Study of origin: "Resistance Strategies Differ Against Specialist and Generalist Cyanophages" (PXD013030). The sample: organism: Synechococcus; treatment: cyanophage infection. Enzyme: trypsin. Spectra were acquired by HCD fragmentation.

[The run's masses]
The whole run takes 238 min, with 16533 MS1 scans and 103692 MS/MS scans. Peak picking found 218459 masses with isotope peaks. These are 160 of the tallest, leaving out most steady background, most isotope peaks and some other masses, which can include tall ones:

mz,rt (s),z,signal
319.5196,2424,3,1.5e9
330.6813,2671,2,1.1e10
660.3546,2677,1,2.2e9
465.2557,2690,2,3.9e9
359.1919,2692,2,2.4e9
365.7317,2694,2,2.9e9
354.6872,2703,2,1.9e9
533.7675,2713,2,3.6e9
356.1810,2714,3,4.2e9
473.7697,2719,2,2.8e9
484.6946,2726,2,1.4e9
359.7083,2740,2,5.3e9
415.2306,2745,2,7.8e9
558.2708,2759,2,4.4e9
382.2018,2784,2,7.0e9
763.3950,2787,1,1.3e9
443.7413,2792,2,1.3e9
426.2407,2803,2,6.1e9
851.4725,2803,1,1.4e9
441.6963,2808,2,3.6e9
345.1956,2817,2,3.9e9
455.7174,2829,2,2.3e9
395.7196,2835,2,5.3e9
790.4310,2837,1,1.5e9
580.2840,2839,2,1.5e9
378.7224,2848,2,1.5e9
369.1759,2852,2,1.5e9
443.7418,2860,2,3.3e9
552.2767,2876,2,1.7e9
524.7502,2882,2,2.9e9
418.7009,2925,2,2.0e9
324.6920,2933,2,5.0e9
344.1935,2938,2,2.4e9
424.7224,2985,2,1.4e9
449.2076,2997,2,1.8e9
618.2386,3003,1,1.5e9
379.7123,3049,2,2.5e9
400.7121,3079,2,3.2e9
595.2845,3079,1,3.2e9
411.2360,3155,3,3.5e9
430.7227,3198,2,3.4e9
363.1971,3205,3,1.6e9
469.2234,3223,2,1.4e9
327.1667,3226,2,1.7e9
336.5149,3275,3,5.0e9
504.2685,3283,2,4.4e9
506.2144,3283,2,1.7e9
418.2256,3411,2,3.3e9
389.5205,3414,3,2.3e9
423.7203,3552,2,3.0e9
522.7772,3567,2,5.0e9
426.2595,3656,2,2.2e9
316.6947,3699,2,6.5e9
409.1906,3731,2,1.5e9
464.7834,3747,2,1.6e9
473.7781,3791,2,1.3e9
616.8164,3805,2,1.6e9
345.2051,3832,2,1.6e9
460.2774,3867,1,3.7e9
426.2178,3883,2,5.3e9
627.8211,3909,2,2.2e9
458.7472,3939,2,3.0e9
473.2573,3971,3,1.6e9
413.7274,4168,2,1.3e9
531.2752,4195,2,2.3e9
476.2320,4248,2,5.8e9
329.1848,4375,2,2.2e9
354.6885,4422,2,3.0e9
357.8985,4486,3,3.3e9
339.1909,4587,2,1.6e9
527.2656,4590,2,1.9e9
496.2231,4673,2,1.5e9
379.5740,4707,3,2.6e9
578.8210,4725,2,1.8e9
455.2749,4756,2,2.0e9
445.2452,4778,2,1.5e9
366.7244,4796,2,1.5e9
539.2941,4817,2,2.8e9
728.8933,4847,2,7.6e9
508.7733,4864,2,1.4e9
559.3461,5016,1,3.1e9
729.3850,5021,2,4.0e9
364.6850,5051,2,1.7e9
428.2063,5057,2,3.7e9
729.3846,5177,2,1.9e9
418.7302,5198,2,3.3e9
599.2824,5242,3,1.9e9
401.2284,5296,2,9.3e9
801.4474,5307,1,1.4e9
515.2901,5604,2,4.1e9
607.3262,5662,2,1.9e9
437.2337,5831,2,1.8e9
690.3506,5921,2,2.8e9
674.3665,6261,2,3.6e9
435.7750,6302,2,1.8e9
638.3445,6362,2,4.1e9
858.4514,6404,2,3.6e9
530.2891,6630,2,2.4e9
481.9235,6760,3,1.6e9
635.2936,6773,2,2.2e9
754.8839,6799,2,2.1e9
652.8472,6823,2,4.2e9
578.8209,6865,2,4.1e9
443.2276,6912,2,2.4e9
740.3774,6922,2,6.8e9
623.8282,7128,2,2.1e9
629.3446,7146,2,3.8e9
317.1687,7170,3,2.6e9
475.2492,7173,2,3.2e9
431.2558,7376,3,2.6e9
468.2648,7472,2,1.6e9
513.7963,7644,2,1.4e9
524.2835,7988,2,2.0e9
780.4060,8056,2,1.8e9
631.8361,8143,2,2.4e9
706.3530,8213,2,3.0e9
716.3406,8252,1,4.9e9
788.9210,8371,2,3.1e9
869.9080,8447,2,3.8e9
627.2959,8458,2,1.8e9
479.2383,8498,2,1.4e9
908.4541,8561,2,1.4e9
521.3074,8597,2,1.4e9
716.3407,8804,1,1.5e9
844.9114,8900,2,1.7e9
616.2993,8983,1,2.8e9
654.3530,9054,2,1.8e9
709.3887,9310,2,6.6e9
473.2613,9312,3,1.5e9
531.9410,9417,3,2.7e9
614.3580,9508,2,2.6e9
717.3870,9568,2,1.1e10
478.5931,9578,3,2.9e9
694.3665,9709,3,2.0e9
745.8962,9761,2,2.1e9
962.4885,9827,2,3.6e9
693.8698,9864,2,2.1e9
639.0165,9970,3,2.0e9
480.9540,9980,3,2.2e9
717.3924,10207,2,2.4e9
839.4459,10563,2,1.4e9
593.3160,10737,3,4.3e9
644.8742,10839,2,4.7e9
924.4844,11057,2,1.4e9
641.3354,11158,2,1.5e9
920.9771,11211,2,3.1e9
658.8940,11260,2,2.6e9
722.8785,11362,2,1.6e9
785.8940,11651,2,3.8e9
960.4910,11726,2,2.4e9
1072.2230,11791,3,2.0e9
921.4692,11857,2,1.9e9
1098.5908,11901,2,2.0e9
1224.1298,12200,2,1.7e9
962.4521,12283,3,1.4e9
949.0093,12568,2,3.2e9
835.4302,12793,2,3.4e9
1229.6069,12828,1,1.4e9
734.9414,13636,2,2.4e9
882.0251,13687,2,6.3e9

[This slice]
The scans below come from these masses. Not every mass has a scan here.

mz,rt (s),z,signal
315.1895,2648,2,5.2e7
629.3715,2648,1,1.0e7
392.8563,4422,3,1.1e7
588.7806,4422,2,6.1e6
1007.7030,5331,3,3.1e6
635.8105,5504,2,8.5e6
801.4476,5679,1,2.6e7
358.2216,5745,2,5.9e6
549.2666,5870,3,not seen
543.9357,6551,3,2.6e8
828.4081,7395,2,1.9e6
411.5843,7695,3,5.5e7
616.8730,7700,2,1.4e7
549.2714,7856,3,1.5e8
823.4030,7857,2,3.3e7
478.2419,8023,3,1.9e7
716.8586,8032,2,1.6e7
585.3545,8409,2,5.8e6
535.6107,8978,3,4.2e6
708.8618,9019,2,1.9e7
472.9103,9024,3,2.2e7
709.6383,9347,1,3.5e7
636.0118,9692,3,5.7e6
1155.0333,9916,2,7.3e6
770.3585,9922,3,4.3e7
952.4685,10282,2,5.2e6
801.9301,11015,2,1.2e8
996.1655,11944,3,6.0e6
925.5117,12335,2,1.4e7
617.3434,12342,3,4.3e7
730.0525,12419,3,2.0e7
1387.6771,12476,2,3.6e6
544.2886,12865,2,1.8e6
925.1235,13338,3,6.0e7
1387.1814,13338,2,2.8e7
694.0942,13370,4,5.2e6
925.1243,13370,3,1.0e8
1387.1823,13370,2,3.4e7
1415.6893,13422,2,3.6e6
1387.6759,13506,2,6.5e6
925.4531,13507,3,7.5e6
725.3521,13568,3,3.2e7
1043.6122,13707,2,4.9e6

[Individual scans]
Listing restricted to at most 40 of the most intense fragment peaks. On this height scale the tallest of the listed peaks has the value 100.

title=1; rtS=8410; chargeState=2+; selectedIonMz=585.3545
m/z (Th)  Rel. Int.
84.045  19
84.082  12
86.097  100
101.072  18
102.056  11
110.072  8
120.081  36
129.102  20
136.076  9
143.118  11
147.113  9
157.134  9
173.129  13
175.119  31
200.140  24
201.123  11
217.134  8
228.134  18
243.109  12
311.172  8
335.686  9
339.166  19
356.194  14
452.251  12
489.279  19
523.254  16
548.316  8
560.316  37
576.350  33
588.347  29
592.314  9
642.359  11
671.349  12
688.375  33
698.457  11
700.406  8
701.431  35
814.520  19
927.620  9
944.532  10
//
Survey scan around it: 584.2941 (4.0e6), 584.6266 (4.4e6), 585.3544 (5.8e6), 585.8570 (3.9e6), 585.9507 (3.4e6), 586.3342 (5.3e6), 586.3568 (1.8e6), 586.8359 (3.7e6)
Proposed peptides:
1) QNLLLVTAAAR [0.99]
Ion assignments:
immonium L/I: 86.097
y7: 701.431
precursor-H2O²⁺: 576.350
y1: 175.119
y6: 588.347
internal-NL-CO: 200.140
immonium Q-NH3: 84.045
y5: 489.279
y8: 814.520
b3-NH3: 339.166
a1: 101.072
internal-NL: 228.134
b3: 356.194
internal-VT-CO: 173.129
b4-NH3: 452.251
b2: 243.109
internal-VT: 201.123

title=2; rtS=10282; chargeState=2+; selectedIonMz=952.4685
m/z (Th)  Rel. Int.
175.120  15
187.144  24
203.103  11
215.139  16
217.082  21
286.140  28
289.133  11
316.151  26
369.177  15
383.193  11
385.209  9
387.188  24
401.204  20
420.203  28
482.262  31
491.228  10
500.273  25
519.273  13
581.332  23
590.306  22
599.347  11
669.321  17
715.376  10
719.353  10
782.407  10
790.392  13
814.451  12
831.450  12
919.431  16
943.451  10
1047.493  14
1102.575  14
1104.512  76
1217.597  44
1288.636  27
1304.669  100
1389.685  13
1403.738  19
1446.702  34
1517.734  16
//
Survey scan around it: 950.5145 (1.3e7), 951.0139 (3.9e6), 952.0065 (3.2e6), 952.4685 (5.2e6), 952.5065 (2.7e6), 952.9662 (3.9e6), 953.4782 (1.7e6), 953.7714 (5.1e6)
Proposed peptides:
1) SEVAAGTALGQEAEAVMNR [0.99]
Ion assignments:
y10: 1104.512
y11: 1217.597
y14: 1446.702
y3: 420.203
y12: 1288.636
b3: 316.151
b4: 387.188
y5: 590.306
b2: 217.082
b8-H2O: 669.321
y8: 919.431
y15: 1517.734
b4-H2O: 369.177
y1: 175.120
y9: 1047.493
y7: 790.392
y4: 519.273
y13: 1389.685
b9-H2O: 782.407
y6: 719.353
precursor-H2O²⁺: 943.451
Likely also present: TIGEVVPVNYGALVC(cam)KPS [z=2] - y2 203.103, b2 215.139, b4 401.204, y4 491.228, b5 500.273, y12 1304.669, y13 1403.738

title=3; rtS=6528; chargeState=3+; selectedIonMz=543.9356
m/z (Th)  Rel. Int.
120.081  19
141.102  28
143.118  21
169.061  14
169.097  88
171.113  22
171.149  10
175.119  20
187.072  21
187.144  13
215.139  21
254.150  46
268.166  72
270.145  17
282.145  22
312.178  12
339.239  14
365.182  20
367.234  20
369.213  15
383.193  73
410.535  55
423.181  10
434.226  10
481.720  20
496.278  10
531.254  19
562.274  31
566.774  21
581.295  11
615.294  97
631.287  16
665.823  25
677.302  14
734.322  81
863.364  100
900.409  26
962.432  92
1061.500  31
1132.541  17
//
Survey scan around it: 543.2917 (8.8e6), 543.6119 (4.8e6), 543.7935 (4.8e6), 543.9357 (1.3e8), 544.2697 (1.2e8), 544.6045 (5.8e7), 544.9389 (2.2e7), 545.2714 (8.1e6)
Proposed peptides:
1) EGITPAVVEGDSYHR [0.99]
Ion assignments:
y7: 863.364
y11²⁺: 615.294
y8: 962.432
internal-PA: 169.097
y6: 734.322
b4-H2O: 383.193
internal-PAV: 268.166
y4: 562.274
y9: 1061.500
internal-PA-CO: 141.102
y12²⁺: 665.823
internal-GI: 171.113
b3-H2O: 282.145
internal-GI-CO: 143.118
internal-IT: 215.139
b2: 187.072
y10²⁺: 566.774
y1: 175.119
y8²⁺: 481.720
internal-PAVV: 367.234
y9²⁺: 531.254
internal-TPA: 270.145
y10: 1132.541
internal-GITP: 369.213
b2-H2O: 169.061
y5: 677.302
internal-IT-CO: 187.144
y2: 312.178
y7-H2O²⁺: 423.181
internal-PAVVE: 496.278

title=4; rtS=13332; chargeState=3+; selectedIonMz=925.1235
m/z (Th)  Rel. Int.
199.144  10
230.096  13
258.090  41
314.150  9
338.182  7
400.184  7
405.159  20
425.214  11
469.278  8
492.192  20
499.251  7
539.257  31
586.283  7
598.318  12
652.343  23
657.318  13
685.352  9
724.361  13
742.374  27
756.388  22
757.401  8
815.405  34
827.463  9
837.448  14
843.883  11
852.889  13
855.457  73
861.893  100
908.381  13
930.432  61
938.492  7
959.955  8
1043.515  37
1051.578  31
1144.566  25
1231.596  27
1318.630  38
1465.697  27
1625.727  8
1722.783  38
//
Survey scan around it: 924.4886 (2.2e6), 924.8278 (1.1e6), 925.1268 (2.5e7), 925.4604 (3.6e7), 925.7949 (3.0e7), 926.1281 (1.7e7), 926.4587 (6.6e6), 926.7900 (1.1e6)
Proposed peptides:
1) VVAGAAESGIPVPC(cam)FSSTLDYINSYR [0.99]
Ion assignments:
y14²⁺: 861.893
b10: 855.457
y7: 930.432
internal-PC(cam): 258.090
y14: 1722.783
y11: 1318.630
y8: 1043.515
y6: 815.405
y4: 539.257
b12: 1051.578
b9: 742.374
y12: 1465.697
y10: 1231.596
y9: 1144.566
y5: 652.343
internal-PC(cam)F: 405.159
internal-PC(cam)FS: 492.192
b10-H2O: 837.448
internal-PC(cam)-CO: 230.096
b9-H2O: 724.361
y14-H2O²⁺: 852.889
b7: 598.318
y3: 425.214
b2: 199.144
a10: 827.463
b8: 685.352
b6: 469.278
y13: 1625.727
y16²⁺: 959.955
y2: 338.182

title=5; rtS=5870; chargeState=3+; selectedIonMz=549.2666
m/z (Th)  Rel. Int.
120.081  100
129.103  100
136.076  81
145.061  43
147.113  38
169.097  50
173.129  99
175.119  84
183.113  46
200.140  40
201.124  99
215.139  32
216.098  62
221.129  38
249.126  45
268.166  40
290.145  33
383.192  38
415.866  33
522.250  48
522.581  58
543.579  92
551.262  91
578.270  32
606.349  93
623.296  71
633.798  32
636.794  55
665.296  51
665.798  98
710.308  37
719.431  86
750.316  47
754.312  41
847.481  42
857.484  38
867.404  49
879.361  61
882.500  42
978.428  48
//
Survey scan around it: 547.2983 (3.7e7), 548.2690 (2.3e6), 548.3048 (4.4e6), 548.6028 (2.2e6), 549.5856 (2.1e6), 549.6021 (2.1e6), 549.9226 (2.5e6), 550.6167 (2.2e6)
Proposed peptides:
1) EGITPAVVEGDSYH(ox)R [0.40]
2) something else [0.60]
Ion assignments:
y1: 175.119
immonium Y: 136.076
y11²⁺: 623.296
y7: 879.361
y8: 978.428
y6: 750.316
internal-PAV: 268.166
b4-H2O: 383.192
y4: 578.270

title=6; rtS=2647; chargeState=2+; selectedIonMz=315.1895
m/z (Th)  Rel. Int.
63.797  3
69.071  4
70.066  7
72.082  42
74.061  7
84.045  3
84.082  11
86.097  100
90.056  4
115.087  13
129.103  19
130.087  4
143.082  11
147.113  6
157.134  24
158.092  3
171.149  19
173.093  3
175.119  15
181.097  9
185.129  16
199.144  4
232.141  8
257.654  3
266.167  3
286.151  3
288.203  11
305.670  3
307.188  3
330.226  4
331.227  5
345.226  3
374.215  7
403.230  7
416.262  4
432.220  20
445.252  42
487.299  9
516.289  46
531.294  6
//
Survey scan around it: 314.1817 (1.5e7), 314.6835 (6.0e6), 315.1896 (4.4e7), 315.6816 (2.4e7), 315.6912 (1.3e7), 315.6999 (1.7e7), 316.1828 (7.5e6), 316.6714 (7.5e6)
Proposed peptides:
1) AAAAVAR [0.98]
Ion assignments:
immonium V: 72.082
y1: 175.119
a2: 115.087
b2: 143.082
y5: 487.299
y4: 416.262
y3: 345.226
y1-NH3: 158.092

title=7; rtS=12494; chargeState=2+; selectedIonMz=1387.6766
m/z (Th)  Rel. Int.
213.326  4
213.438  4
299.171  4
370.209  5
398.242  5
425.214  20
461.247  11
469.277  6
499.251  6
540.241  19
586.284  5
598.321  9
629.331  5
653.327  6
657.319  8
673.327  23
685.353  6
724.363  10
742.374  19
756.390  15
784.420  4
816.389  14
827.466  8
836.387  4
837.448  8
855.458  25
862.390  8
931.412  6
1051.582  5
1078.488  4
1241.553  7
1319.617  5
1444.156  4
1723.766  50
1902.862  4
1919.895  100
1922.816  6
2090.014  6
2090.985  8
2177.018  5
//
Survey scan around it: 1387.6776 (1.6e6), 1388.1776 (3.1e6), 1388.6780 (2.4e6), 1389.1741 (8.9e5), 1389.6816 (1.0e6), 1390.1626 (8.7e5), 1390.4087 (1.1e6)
Compared with scan 4, the neutral mass is about 0.99 Da heavier. Shared peaks include scan 4's b6, b7, b8, b9, b10, b12 and y3. Moved by the same mass: scan 4's y4 to 540.241, y5 to 653.327, y6 to 816.389, y7 to 931.412, y11 to 1319.617.
Proposed peptides:
1) VVAGAAESGIPVPC(cam)FSSTLDYIN(deam)SYR [0.99]
Ion assignments:
y16: 1919.895
y14: 1723.766
b10: 855.458
y3: 425.214
y4: 540.241
b9: 742.374
y6: 816.389
b9-H2O: 724.363
b7: 598.321
y14²⁺: 862.390
b10-H2O: 837.448
a10: 827.466
b6: 469.277
b8: 685.353
y18: 2090.014
y7: 931.412
y5: 653.327
b12: 1051.582
y19: 2177.018
b5: 398.242
y11: 1319.617
y16-NH3: 1902.862
internal-VAGA: 299.171

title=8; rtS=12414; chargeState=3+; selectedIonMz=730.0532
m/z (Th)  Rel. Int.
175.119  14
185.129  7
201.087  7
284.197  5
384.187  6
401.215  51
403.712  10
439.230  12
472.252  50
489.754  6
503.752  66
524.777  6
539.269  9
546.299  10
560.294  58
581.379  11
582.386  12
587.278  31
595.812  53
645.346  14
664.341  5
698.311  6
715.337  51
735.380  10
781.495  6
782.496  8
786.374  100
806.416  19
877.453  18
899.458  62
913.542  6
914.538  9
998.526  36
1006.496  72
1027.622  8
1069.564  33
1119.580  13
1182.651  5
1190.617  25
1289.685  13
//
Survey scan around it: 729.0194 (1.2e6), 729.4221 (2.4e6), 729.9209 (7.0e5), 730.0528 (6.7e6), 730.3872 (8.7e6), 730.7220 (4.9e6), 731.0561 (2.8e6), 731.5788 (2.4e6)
Proposed peptides:
1) LGHGLADAAAEIAVLAQDAPER [0.99]
Ion assignments:
y7: 786.374
b11: 1006.496
b11²⁺: 503.752
y8: 899.458
b12²⁺: 560.294
b13²⁺: 595.812
y6: 715.337
y3: 401.215
y4: 472.252
y9: 998.526
y10: 1069.564
y5: 587.278
b13: 1190.617
b9: 806.416
b10: 877.453
y1: 175.119
b14²⁺: 645.346
b12: 1119.580
b14: 1289.685
b10²⁺: 439.230
b9²⁺: 403.712
b8: 735.380
internal-LA: 185.129
internal-AE: 201.087
y3-NH3: 384.187
y6-NH3: 698.311
b7: 664.341
y11: 1182.651
internal-IAV: 284.197

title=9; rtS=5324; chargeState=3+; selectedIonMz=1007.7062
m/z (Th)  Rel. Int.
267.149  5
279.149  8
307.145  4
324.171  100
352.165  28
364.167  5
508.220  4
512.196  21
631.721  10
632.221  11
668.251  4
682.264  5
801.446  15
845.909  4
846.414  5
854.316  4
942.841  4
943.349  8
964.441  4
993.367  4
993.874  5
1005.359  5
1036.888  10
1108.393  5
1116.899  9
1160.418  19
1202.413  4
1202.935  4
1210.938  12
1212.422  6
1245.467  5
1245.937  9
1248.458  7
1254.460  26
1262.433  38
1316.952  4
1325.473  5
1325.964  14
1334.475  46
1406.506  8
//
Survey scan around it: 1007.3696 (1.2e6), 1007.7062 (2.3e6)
Proposed peptides: no confident match

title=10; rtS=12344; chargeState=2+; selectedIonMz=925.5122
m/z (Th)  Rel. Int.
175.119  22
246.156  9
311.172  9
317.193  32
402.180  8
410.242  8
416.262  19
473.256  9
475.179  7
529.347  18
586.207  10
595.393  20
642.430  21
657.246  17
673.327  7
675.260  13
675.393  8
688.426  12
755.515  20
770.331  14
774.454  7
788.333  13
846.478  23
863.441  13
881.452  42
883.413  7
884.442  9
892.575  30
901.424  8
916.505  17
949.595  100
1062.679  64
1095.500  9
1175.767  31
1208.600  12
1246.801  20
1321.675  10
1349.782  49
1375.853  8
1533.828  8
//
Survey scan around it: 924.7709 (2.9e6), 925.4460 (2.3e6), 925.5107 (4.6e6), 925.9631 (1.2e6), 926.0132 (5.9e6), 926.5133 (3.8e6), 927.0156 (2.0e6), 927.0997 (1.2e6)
Proposed peptides:
1) SAGSGDEALLGHLLLVAAR [0.99]
Ion assignments:
y9: 949.595
y10: 1062.679
y3: 317.193
y11: 1175.767
y8: 892.575
y17²⁺: 846.478
y1: 175.119
y6: 642.430
y12: 1246.801
y7: 755.515
y4: 416.262
y5: 529.347
precursor-H2O²⁺: 916.505
b8-H2O: 657.246
b9-H2O: 770.331
b8: 675.260
y13²⁺: 688.426
b13: 1208.600
b14: 1321.675
b7-H2O: 586.207
b12: 1095.500
y2: 246.156
b16: 1533.828
b10: 901.424
y13: 1375.853
b6: 475.179
y15²⁺: 774.454
b10-H2O: 883.413

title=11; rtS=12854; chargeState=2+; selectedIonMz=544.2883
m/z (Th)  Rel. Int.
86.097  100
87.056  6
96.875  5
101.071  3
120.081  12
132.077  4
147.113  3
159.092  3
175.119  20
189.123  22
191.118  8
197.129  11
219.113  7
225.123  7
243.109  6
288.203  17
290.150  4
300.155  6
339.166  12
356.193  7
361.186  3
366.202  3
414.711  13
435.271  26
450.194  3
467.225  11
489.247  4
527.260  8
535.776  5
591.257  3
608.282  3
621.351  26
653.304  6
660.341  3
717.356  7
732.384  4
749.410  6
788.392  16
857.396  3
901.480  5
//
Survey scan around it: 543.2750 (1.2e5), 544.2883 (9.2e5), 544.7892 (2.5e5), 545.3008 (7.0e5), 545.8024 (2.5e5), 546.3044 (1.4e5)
Proposed peptides:
1) (pyro)-QLNQWFLR [0.99]
Ion assignments:
immonium L/I: 86.097
y4: 621.351
y3: 435.271
y1: 175.119
y2: 288.203
immonium F: 120.081
b3: 339.166
a2: 197.129
b4: 467.225
internal-LNQ: 356.193
b2: 225.123
b5: 653.304
y5: 749.410
internal-NQ: 243.109
immonium N: 87.056
precursor-NH3²⁺: 535.776
y5-NH3: 732.384
immonium Q: 101.071
immonium W: 159.092
b4-NH3: 450.194

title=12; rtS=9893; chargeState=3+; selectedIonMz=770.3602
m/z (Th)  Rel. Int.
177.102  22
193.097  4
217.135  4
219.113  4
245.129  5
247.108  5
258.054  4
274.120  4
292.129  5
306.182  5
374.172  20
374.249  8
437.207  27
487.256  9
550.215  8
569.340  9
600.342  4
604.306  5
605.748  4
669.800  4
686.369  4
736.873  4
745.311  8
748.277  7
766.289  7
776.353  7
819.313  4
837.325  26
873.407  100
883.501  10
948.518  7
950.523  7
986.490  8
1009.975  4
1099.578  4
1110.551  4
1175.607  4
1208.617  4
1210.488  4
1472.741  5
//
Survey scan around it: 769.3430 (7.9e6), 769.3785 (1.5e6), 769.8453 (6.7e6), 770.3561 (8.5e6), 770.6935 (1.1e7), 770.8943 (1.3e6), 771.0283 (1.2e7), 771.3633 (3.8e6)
Proposed peptides:
1) (cam)-FSEESEAPFELIPGDDDARK [0.70]
2) something else [0.30]
Ion assignments:
y8: 873.407
y8²⁺: 437.207
b7: 837.325
a1: 177.102
internal-PFE: 374.172
internal-PFEL: 487.256
b4: 550.215
y3: 374.249
y9: 986.490
b6: 766.289
y7: 776.353
b6-H2O: 748.277
b2: 292.129
internal-PF: 245.129
y13: 1472.741
y5: 604.306
b10: 1210.488
b7-H2O: 819.313
internal-PF-CO: 217.135
y13²⁺: 736.873
b2-H2O: 274.120
y10: 1099.578
internal-PFELI: 600.342

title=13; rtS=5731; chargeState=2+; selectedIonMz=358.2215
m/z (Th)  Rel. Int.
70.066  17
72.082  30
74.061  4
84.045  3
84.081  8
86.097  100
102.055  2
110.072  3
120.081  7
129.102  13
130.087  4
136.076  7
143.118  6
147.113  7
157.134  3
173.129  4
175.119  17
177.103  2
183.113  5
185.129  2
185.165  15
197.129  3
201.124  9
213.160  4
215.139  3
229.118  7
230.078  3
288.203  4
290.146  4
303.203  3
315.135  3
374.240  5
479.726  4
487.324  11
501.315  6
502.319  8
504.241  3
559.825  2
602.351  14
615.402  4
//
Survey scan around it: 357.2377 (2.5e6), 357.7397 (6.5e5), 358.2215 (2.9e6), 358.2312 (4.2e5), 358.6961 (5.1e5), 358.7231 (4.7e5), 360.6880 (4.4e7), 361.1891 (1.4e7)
Proposed peptides:
1) LDLAGVK [0.99]
Ion assignments:
immonium L/I: 86.097
immonium V: 72.082
y6: 602.351
y1-H2O: 129.102
y5: 487.324
a2: 201.124
immonium K-NH3: 84.081
y1: 147.113
b2: 229.118
y4: 374.240
y1-NH3: 130.087
internal-LA-CO: 157.134
y3: 303.203
internal-LA: 185.129

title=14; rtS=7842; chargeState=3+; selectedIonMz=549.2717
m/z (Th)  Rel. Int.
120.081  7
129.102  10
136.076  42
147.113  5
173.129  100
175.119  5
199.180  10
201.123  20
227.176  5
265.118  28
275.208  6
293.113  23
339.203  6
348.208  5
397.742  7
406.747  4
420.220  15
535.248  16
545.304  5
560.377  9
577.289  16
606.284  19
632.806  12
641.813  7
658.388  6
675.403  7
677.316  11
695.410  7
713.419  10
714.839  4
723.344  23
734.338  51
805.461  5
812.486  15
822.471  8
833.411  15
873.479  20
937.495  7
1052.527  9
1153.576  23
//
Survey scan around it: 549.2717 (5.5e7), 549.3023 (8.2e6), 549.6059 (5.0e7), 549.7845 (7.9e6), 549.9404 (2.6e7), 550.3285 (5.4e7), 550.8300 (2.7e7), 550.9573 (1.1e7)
Proposed peptides:
1) SLYETDDFDTALKK [0.99]
Ion assignments:
a2: 173.129
immonium Y: 136.076
internal-YE-CO: 265.118
internal-YE: 293.113
y12²⁺: 723.344
y10: 1153.576
b2: 201.123
y10²⁺: 577.289
y11-H2O²⁺: 632.806
y1-H2O: 129.102
y5: 560.377
y9: 1052.527
y7: 822.471
y6: 675.403
immonium F: 120.081
y11²⁺: 641.813
y8: 937.495
y2: 275.208
y1: 147.113

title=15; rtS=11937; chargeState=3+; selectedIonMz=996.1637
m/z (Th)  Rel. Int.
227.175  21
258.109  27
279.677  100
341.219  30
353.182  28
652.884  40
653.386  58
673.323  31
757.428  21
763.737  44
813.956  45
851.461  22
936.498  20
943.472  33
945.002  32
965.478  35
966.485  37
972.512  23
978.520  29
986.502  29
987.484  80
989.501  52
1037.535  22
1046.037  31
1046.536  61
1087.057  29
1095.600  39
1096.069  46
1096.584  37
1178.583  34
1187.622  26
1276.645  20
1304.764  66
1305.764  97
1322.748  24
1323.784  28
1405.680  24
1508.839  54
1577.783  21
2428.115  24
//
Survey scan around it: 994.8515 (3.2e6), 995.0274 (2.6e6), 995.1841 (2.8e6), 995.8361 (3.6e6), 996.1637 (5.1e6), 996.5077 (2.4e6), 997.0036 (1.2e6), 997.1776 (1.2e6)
Proposed peptides:
1) ASTSSFDVVSDFDRQELVNTLDQVRR isolated at M+2 [0.60]
2) something else [0.40]
Ion assignments:
y4²⁺: 279.677
y17²⁺ 13C: 1046.536
precursor-H2O³⁺: 989.501
y13²⁺: 813.956
y15²⁺: 945.002
y17²⁺: 1046.037
y18-NH3²⁺: 1087.057
b25²⁺: 1405.680
y15-NH3²⁺: 936.498

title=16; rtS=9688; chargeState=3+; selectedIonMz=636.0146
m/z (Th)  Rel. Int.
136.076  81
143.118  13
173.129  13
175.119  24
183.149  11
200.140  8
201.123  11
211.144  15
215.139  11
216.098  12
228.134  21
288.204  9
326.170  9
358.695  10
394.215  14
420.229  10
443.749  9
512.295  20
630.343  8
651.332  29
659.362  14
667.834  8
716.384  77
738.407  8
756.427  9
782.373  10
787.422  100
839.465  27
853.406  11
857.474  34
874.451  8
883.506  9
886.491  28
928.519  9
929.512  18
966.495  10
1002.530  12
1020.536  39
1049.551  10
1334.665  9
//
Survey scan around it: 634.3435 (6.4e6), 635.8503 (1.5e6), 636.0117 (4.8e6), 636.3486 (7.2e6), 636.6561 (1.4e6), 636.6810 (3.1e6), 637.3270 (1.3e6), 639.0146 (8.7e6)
Proposed peptides:
1) KALSIDAGTYVAGFSHLR [0.99]
Ion assignments:
y7: 787.422
immonium Y: 136.076
y6: 716.384
b10: 1020.536
b9: 857.474
y8: 886.491
b9-H2O: 839.465
y1: 175.119
internal-VAG: 228.134
y4: 512.295
y7²⁺: 394.215
y5: 659.362
internal-LS-CO: 173.129
b10-H2O: 1002.530
internal-LS: 201.123
y6²⁺: 358.695
y9: 1049.551
b8: 756.427
y2: 288.204
y8²⁺: 443.749
b2: 200.140

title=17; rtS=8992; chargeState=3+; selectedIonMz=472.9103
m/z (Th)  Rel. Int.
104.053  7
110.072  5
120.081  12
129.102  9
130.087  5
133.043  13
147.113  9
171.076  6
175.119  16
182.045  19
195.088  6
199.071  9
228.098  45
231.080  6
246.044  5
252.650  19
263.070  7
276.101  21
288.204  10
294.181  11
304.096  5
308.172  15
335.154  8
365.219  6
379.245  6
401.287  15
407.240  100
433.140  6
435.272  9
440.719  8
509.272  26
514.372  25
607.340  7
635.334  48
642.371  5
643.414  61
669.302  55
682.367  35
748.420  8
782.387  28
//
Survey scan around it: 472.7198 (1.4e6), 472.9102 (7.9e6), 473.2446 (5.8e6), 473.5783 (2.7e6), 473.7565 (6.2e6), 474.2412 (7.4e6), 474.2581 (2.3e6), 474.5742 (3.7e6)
Proposed peptides:
1) HGLVPMLC(cam)GSAFK [0.99]
Ion assignments:
b4: 407.240
y6: 669.302
b6: 635.334
y7: 782.387
y5: 509.272
b5²⁺: 252.650
b3: 308.172
immonium C(cam): 133.043
immonium F: 120.081
y2: 294.181
y1: 147.113
y1-H2O: 129.102
y6²⁺: 335.154
b7: 748.420
immonium M: 104.053
a6: 607.340
a4: 379.245
b2: 195.088
y3: 365.219
immonium H: 110.072
y1-NH3: 130.087

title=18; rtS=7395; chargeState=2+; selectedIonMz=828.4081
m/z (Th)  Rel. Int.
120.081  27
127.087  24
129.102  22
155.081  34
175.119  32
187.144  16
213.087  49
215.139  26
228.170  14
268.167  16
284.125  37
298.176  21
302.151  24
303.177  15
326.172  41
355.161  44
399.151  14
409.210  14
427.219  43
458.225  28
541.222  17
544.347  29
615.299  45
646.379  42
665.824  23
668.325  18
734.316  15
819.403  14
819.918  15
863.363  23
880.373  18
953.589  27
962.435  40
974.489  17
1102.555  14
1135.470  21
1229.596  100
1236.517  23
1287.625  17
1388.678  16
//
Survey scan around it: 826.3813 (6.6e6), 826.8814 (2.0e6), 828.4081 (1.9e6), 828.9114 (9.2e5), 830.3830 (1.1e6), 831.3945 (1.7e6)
Relative to scan 3, this peptide measures about 26.02 Da heavier. Recurring here: that scan's y1, y6, y7, y8, y11²⁺ and y12²⁺. Shifted by that mass: scan 3's b2 to 213.087.
Proposed peptides:
1) (+26)-EGITPAVVEGDSYHR [0.90]
Ion assignments:
y11: 1229.596
b2: 213.087
y11²⁺: 615.299
b4: 427.219
b3: 326.172
y8: 962.435
y1: 175.119
internal-IT: 215.139
y12²⁺: 665.824
y7: 863.363
a3: 298.176
internal-IT-CO: 187.144
internal-PAV: 268.167
y6: 734.316
precursor-H2O²⁺: 819.403
b4-H2O: 409.210

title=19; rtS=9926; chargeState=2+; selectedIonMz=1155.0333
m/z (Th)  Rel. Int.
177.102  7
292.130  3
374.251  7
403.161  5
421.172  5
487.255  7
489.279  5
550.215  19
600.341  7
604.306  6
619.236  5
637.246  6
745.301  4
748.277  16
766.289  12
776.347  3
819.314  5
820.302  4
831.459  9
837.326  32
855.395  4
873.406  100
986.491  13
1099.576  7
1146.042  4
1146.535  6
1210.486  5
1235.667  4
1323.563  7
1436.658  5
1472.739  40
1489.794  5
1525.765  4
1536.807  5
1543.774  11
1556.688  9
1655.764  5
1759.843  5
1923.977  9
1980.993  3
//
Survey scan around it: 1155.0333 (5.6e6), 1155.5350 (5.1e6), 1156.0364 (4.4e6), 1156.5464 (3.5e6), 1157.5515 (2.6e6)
Proposed peptides:
1) (cam)-FSEESEAPFELIPGDDDARK [0.65]
2) something else [0.35]
Ion assignments:
y8: 873.406
y13: 1472.739
b7: 837.326
b4: 550.215
b6-H2O: 748.277
y9: 986.491
b6: 766.289
y14: 1543.774
y10: 1099.576
b11: 1323.563
a1: 177.102
y3: 374.251
internal-PFEL: 487.255
internal-PFELI: 600.341
b5: 637.246
y5: 604.306
b7-H2O: 819.314
b3-H2O: 403.161
b5-H2O: 619.236
b10: 1210.486
y16: 1759.843
b3: 421.172
b12: 1436.658
y4: 489.279
y8-H2O: 855.395
y14-H2O: 1525.765
y7: 776.347
b2: 292.130

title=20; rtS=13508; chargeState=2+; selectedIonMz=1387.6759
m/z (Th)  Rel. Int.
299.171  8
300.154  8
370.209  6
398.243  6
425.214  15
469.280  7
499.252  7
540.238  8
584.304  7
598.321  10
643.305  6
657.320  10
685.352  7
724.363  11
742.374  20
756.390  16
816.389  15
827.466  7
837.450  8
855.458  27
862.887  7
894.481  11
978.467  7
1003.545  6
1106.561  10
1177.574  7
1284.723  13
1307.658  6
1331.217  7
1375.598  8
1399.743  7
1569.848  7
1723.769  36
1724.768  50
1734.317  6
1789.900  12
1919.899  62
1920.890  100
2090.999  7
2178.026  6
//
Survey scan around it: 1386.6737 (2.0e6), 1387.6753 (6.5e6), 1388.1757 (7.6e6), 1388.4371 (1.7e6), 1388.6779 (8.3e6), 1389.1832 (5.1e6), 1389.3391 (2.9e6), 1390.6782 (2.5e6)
The same precursor as scan 7, but 17 min later. Shared peaks include that scan's b8, b9, b10, y3, y4, y6, y14 and y16.
Proposed peptides:
1) VVAGAAESGIPVPC(cam)FSSTLDYIN(deam)SYR [0.90]
Ion assignments:
y16 13C: 1920.890
y16: 1919.899
y14 13C: 1724.768
y14: 1723.769
b10: 855.458
b9: 742.374
y3: 425.214
y6: 816.389
b9-H2O: 724.363
b7: 598.321
internal-VAGA: 299.171
b10-H2O: 837.450
y4: 540.238
b8: 685.352
a10: 827.466
b6: 469.280
b5: 398.243

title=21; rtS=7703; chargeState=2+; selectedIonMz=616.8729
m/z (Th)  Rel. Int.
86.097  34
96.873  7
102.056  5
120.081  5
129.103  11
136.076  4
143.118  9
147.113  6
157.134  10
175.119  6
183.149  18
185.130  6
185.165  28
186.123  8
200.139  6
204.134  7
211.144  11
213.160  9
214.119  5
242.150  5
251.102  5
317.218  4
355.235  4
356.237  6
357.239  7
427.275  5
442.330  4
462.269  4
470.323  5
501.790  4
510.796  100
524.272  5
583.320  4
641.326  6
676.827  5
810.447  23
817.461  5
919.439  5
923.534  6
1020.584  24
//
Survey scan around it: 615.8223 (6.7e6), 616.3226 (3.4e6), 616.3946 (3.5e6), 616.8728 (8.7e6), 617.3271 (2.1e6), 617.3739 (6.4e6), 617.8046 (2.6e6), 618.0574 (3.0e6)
Proposed peptides:
1) VIPLGGLHEIGK [0.99]
Ion assignments:
y10²⁺: 510.796
immonium L/I: 86.097
a2: 185.165
y10: 1020.584
y8: 810.447
internal-IP-CO: 183.149
internal-IP: 211.144
y1-H2O: 129.103
b2: 213.160
y2-H2O: 186.123
y2: 204.134
y9: 923.534
y1: 147.113
immonium E: 102.056
y3: 317.218
y9²⁺: 462.269
y5: 583.320
y10-H2O²⁺: 501.790

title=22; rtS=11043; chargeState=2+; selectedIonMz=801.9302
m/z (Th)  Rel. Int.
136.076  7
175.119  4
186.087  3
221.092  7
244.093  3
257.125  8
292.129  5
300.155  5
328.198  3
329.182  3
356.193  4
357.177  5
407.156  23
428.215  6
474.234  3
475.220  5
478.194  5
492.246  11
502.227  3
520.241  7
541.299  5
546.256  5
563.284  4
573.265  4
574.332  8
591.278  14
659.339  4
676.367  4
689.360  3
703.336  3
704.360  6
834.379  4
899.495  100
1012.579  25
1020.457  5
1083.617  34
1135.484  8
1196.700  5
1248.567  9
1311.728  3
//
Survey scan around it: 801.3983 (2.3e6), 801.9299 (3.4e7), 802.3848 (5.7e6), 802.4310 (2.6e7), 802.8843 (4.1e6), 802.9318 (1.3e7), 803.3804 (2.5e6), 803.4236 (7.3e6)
Proposed peptides:
1) YGADIALPLDQLSAR [0.99]
Ion assignments:
y8: 899.495
y10: 1083.617
y9: 1012.579
b4: 407.156
b6: 591.278
a5: 492.246
y5: 574.332
immonium Y: 136.076
b5: 520.241
b2: 221.092
b7: 704.360
b3: 292.129
y11: 1196.700
internal-ADI: 300.155
internal-LDQ: 357.177
a7: 676.367
b6-H2O: 573.265
y1: 175.119
a6: 563.284
y12: 1311.728
internal-DQ: 244.093
b5-H2O: 502.227
y6: 689.360
internal-QLS: 329.182
Likely also present: GGAAVLDWMVQDGER [z=2] - b3 186.087, b4 257.125, b5 356.193, y6 703.336, y7 834.379, y8 1020.457, y9 1135.484, y10 1248.567

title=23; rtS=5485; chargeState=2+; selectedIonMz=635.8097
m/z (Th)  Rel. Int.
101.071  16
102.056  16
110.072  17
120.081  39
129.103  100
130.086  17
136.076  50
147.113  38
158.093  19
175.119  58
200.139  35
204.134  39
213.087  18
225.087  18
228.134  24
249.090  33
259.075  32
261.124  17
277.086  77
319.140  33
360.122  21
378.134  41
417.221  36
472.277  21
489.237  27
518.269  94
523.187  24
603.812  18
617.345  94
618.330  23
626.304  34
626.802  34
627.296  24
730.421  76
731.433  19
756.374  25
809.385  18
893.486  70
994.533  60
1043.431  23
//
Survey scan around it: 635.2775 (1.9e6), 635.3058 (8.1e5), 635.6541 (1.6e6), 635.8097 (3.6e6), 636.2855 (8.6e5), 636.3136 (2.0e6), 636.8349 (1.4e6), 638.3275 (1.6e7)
Proposed peptides:
1) M(ox)ETYLVTGANR [0.99]
Ion assignments:
y5: 518.269
b2: 277.086
y7: 730.421
y8: 893.486
y9: 994.533
y1: 175.119
immonium Y: 136.076
b3: 378.134
y4: 417.221
precursor-H2O²⁺: 626.802
a2: 249.090
b2-H2O: 259.075
b4-H2O: 523.187
precursor-NH3²⁺: 627.296
b3-H2O: 360.122
y1-NH3: 158.093
b2-CH4SO: 213.087
precursor-CH4SO²⁺: 603.812
immonium E: 102.056

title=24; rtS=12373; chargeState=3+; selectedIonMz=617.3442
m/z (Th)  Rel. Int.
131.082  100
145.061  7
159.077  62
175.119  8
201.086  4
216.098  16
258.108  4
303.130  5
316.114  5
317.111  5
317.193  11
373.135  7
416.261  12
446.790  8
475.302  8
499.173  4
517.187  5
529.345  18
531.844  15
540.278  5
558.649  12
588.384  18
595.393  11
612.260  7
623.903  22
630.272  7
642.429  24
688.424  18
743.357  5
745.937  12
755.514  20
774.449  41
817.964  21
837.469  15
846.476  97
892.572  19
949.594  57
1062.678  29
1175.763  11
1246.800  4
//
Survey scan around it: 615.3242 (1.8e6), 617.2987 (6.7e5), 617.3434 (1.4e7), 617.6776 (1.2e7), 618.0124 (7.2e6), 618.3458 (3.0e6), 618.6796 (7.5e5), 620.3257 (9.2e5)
Same neutral mass as scan 10, in a different charge state and at about the same time. Recurring here: that scan's y8, y9, y10, y11, y12, y13²⁺, y15²⁺ and y17²⁺.
Proposed peptides:
1) SAGSGDEALLGHLLLVAAR [0.99]
Ion assignments:
a2: 131.082
y17²⁺: 846.476
b2: 159.077
y9: 949.594
y15²⁺: 774.449
y10: 1062.678
y6: 642.429
y12²⁺: 623.903
y16²⁺: 817.964
y7: 755.514
y8: 892.572
y11²⁺: 588.384
y5: 529.345
y13²⁺: 688.424
b3: 216.098
y10²⁺: 531.844
y17-H2O²⁺: 837.469
y14²⁺: 745.937
y4: 416.261
y3: 317.193
y11: 1175.763
y9²⁺: 475.302
y1: 175.119
y8²⁺: 446.790
internal-GS: 145.061
internal-GDEA: 373.135
b4: 303.130
internal-GSGD: 317.111
internal-DEA: 316.114
internal-EA: 201.086
y12: 1246.800

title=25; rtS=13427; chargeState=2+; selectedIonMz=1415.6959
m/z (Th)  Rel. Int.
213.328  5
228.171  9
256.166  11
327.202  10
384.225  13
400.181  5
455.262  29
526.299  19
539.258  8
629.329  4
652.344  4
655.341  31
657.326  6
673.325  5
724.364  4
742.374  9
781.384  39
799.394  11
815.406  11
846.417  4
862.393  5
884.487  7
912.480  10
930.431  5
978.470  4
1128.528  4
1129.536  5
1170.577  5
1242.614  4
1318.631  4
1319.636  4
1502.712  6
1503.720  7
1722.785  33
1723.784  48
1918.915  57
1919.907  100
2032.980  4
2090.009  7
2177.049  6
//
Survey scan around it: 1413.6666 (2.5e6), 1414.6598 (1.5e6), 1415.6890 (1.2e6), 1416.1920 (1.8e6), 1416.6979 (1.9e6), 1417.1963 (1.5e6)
Compared with scan 4, the neutral mass is about 57.03 Da heavier. Shared peaks include that scan's y4, y5, y6, y7, y11 and y14. Moved by the same mass: that scan's b2 to 256.166, b6 to 526.299, b7 to 655.341, b8 to 742.374, b9 to 799.394.
Proposed peptides:
1) (cam)-VVAGAAESGIPVPC(cam)FSSTLDYINSYR [0.75]
2) something else [0.25]
Ion assignments:
y16 13C: 1919.907
y16: 1918.915
y14 13C: 1723.784
b9-H2O: 781.384
y14: 1722.785
b7: 655.341
b5: 455.262
b6: 526.299
b4: 384.225
y6: 815.406
b9: 799.394
b2: 256.166
b10: 912.480
b3: 327.202
b8: 742.374
a2: 228.171
y4: 539.258
a10: 884.487
y7: 930.431
y11 13C: 1319.636
y5: 652.344
b8-H2O: 724.364
y11: 1318.631

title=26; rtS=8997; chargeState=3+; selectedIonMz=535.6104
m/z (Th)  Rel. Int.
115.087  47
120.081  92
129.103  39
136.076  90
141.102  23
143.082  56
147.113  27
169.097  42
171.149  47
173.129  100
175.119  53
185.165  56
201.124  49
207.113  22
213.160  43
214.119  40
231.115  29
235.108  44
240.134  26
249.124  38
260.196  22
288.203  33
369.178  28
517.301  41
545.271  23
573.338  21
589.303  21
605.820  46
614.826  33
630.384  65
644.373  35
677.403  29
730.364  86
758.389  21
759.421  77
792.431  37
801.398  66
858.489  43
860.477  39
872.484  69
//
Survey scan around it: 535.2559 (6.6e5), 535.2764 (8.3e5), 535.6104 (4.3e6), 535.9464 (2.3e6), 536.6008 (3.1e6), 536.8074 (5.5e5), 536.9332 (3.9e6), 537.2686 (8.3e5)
Proposed peptides:
1) AAAYPAAETELEQLK [0.99]
Ion assignments:
immonium Y: 136.076
y6: 759.421
y5: 630.384
b2: 143.082
a2: 115.087
y11-H2O²⁺: 605.820
y4: 517.301
b3: 214.119
y1-H2O: 129.103
y7: 860.477
y11²⁺: 614.826
internal-PAAE: 369.178
y1: 147.113
internal-PAA: 240.134
b6: 545.271
y2: 260.196
y14-H2O²⁺: 758.389

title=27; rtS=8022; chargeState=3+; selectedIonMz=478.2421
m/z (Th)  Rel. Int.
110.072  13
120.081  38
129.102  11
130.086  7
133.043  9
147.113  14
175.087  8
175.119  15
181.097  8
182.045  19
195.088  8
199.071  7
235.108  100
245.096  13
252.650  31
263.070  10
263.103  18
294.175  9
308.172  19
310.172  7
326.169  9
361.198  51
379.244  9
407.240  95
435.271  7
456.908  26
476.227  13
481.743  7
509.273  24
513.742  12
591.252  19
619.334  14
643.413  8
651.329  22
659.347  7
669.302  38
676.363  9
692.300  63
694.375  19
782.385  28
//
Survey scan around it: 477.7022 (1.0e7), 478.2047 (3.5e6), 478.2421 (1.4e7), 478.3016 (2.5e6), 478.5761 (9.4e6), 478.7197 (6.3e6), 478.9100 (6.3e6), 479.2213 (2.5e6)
Relative to scan 17, this peptide measures about 16.00 Da heavier. Shared peaks include scan 17's b2, b3, b4, b5²⁺, y1, y5, y6 and y7. Shifted by that mass: that scan's b6 to 651.329.
Proposed peptides:
1) HGLVPM(ox)LC(cam)GSAFK [0.99]
Ion assignments:
b4: 407.240
immonium F: 120.081
y6: 669.302
b5²⁺: 252.650
y7: 782.385
precursor-CH4SO³⁺: 456.908
y5: 509.273
b6: 651.329
b3: 308.172
y1: 147.113
immonium H: 110.072
internal-PM(ox): 245.096
y9²⁺: 513.742
y1-H2O: 129.102
b6²⁺: 326.169
a4: 379.244
immonium C(cam): 133.043
b2: 195.088
y9-CH4SO²⁺: 481.743
y1-NH3: 130.086

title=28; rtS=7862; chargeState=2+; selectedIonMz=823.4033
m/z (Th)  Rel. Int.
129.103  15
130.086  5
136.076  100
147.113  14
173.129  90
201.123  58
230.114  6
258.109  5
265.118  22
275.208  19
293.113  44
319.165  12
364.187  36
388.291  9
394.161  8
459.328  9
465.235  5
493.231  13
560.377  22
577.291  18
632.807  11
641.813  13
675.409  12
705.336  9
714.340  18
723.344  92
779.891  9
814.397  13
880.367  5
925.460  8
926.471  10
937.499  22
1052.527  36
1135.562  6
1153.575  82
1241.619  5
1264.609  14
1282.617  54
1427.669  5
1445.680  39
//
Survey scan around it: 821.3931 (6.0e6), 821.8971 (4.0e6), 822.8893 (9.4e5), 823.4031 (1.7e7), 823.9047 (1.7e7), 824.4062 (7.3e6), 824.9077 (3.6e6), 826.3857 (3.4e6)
The same neutral mass as scan 14, in a different charge state and at about the same time. Shared peaks include that scan's y5, y6, y8, y9, y10, y10²⁺, y11²⁺ and y12²⁺.
Proposed peptides:
1) SLYETDDFDTALKK [0.99]
Ion assignments:
immonium Y: 136.076
y12²⁺: 723.344
a2: 173.129
y10: 1153.575
b2: 201.123
y11: 1282.617
internal-YE: 293.113
y12: 1445.680
y9: 1052.527
b3: 364.187
y8: 937.499
y5: 560.377
internal-YE-CO: 265.118
y2: 275.208
y12-H2O²⁺: 714.340
y10²⁺: 577.291
y1-H2O: 129.103
y1: 147.113
y11-H2O: 1264.609
precursor-H2O²⁺: 814.397
y11²⁺: 641.813
b4: 493.231
y6: 675.409
y11-H2O²⁺: 632.807
y4: 459.328
y3: 388.291
y13²⁺: 779.891
internal-YET: 394.161
y10-H2O: 1135.562
y1-NH3: 130.086
a4: 465.235
y12-H2O: 1427.669

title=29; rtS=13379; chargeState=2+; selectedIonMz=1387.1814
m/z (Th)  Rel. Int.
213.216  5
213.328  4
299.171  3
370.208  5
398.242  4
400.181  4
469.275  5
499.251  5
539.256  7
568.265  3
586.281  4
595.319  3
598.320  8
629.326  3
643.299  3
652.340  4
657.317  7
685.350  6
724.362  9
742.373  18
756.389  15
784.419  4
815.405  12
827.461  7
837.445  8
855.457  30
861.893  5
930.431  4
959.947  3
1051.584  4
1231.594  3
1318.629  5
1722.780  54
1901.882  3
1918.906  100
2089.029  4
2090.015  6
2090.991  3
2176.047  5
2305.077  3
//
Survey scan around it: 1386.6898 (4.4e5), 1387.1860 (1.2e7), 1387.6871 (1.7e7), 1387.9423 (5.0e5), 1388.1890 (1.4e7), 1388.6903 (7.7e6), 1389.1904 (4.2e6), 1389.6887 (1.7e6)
The same neutral mass as scan 4, at another charge. The peaks in common include scan 4's y5, y6, y7, y10, y11, y14, y14²⁺ and y16²⁺.
Proposed peptides:
1) VVAGAAESGIPVPC(cam)FSSTLDYINSYR [0.99]
Ion assignments:
y16: 1918.906
y14: 1722.780
b10: 855.457
b9: 742.373
y6: 815.405
b9-H2O: 724.362
b7: 598.320
b10-H2O: 837.445
y4: 539.256
a10: 827.461
b8: 685.350
y19: 2176.047
y11: 1318.629
y14²⁺: 861.893
b6: 469.275
b12: 1051.584
y7: 930.431
b5: 398.242
y5: 652.340
y16²⁺: 959.947
internal-VAGA: 299.171
y16-NH3: 1901.882
y10: 1231.594
y20: 2305.077

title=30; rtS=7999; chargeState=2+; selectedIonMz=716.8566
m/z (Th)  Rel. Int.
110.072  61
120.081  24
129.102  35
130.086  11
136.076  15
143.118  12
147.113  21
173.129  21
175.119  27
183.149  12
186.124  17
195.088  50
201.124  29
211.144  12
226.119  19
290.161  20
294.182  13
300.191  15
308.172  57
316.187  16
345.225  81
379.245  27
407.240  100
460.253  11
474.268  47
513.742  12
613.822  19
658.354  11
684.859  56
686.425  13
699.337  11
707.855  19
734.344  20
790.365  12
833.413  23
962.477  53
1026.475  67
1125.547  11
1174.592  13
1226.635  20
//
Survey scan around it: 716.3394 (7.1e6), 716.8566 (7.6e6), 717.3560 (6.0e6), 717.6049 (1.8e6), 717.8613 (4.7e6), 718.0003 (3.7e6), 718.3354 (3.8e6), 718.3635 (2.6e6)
Same neutral mass as scan 27, at another charge and at about the same time. Shared peaks include scan 27's b2, b3, b4, y1 and y9²⁺.
Proposed peptides:
1) HGLVPM(ox)LC(cam)GSAFK [0.90]
Ion assignments:
b4: 407.240
y9: 1026.475
immonium H: 110.072
b3: 308.172
precursor-CH4SO²⁺: 684.859
y9-CH4SO: 962.477
b2: 195.088
y1-H2O: 129.102
a4: 379.245
immonium F: 120.081
y1: 147.113
b3-H2O: 290.161
precursor-H2O²⁺: 707.855
y2: 294.182
y9²⁺: 513.742
y10: 1125.547
y1-NH3: 130.086

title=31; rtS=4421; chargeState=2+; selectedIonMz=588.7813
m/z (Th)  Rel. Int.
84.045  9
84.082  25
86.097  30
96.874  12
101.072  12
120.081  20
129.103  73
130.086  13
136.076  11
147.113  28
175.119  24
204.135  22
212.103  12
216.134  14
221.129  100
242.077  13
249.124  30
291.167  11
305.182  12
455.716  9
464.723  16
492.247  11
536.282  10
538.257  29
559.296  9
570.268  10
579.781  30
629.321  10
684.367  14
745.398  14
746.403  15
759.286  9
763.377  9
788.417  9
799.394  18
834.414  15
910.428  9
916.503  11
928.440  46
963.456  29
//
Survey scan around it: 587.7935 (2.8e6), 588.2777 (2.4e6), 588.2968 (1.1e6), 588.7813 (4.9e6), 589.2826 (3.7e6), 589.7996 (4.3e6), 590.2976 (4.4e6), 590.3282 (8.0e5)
Proposed peptides:
1) TFEDHELTGK [0.99]
Ion assignments:
a2: 221.129
y1-H2O: 129.103
y8: 928.440
precursor-H2O²⁺: 579.781
b2: 249.124
immonium L/I: 86.097
y9²⁺: 538.257
y1: 147.113
immonium K-NH3: 84.082
y2: 204.135
immonium F: 120.081
y7: 799.394
y8²⁺: 464.723
y6: 684.367
y1-NH3: 130.086
y3: 305.182
y8-H2O²⁺: 455.716
y8-H2O: 910.428
immonium E-H2O: 84.045

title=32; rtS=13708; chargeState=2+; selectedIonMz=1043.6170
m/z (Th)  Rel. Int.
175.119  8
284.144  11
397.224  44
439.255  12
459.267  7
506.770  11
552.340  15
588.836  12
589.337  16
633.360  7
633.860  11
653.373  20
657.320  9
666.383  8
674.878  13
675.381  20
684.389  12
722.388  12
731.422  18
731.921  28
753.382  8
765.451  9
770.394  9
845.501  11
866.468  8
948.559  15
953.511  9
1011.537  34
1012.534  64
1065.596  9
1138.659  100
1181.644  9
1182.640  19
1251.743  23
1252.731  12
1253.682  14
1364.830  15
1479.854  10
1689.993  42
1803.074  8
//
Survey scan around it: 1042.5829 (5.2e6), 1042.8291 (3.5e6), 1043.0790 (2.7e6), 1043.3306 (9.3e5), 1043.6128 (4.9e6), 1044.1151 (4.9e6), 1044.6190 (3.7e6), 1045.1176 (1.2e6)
Proposed peptides:
1) WPLPLDLLPAEAVLVGGAVR [0.90]
Ion assignments:
y12: 1138.659
b3: 397.224
y17: 1689.993
y15-NH3²⁺: 731.921
y13: 1251.743
y15-H2O²⁺: 731.422
y14: 1364.830
b8: 948.559
internal-PLDLL: 552.340
b6: 722.388
internal-LPLD: 439.255
y17²⁺: 845.501
y15: 1479.854
y1: 175.119
y18: 1803.074
y5: 459.267

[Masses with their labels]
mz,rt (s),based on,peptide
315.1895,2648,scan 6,AAAAVAR
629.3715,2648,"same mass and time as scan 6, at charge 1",AAAAVAR
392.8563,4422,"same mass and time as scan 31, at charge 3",TFEDHELTGK
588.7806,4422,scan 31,TFEDHELTGK
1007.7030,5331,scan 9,unassigned
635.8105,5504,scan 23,M(ox)ETYLVTGANR
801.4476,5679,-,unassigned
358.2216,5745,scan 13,LDLAGVK
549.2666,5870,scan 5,EGITPAVVEGDSYH(ox)R (only a guess)
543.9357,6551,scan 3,EGITPAVVEGDSYHR
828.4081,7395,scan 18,(+26)-EGITPAVVEGDSYHR
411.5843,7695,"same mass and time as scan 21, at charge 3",VIPLGGLHEIGK
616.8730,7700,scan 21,VIPLGGLHEIGK
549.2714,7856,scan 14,SLYETDDFDTALKK
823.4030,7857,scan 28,SLYETDDFDTALKK
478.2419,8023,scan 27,HGLVPM(ox)LC(cam)GSAFK
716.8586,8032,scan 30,HGLVPM(ox)LC(cam)GSAFK
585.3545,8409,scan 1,QNLLLVTAAAR
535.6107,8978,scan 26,AAAYPAAETELEQLK
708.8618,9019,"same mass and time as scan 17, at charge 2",HGLVPMLC(cam)GSAFK
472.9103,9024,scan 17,HGLVPMLC(cam)GSAFK
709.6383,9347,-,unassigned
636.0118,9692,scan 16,KALSIDAGTYVAGFSHLR
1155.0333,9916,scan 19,(cam)-FSEESEAPFELIPGDDDARK (uncertain)
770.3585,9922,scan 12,(cam)-FSEESEAPFELIPGDDDARK (uncertain)
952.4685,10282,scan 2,SEVAAGTALGQEAEAVMNR
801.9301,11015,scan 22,YGADIALPLDQLSAR
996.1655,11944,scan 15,ASTSSFDVVSDFDRQELVNTLDQVRR isolated at M+2 (uncertain)
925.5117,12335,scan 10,SAGSGDEALLGHLLLVAAR
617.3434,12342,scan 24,SAGSGDEALLGHLLLVAAR
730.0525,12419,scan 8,LGHGLADAAAEIAVLAQDAPER
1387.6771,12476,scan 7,VVAGAAESGIPVPC(cam)FSSTLDYIN(deam)SYR
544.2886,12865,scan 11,(pyro)-QLNQWFLR
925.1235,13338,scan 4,VVAGAAESGIPVPC(cam)FSSTLDYINSYR
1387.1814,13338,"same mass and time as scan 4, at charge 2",VVAGAAESGIPVPC(cam)FSSTLDYINSYR
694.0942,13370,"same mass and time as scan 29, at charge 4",VVAGAAESGIPVPC(cam)FSSTLDYINSYR
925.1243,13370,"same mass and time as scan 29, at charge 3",VVAGAAESGIPVPC(cam)FSSTLDYINSYR
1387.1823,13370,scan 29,VVAGAAESGIPVPC(cam)FSSTLDYINSYR
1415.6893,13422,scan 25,(cam)-VVAGAAESGIPVPC(cam)FSSTLDYINSYR (uncertain)
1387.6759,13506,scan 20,VVAGAAESGIPVPC(cam)FSSTLDYIN(deam)SYR
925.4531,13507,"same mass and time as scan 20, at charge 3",VVAGAAESGIPVPC(cam)FSSTLDYIN(deam)SYR
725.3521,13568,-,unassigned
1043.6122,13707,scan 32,WPLPLDLLPAEAVLVGGAVR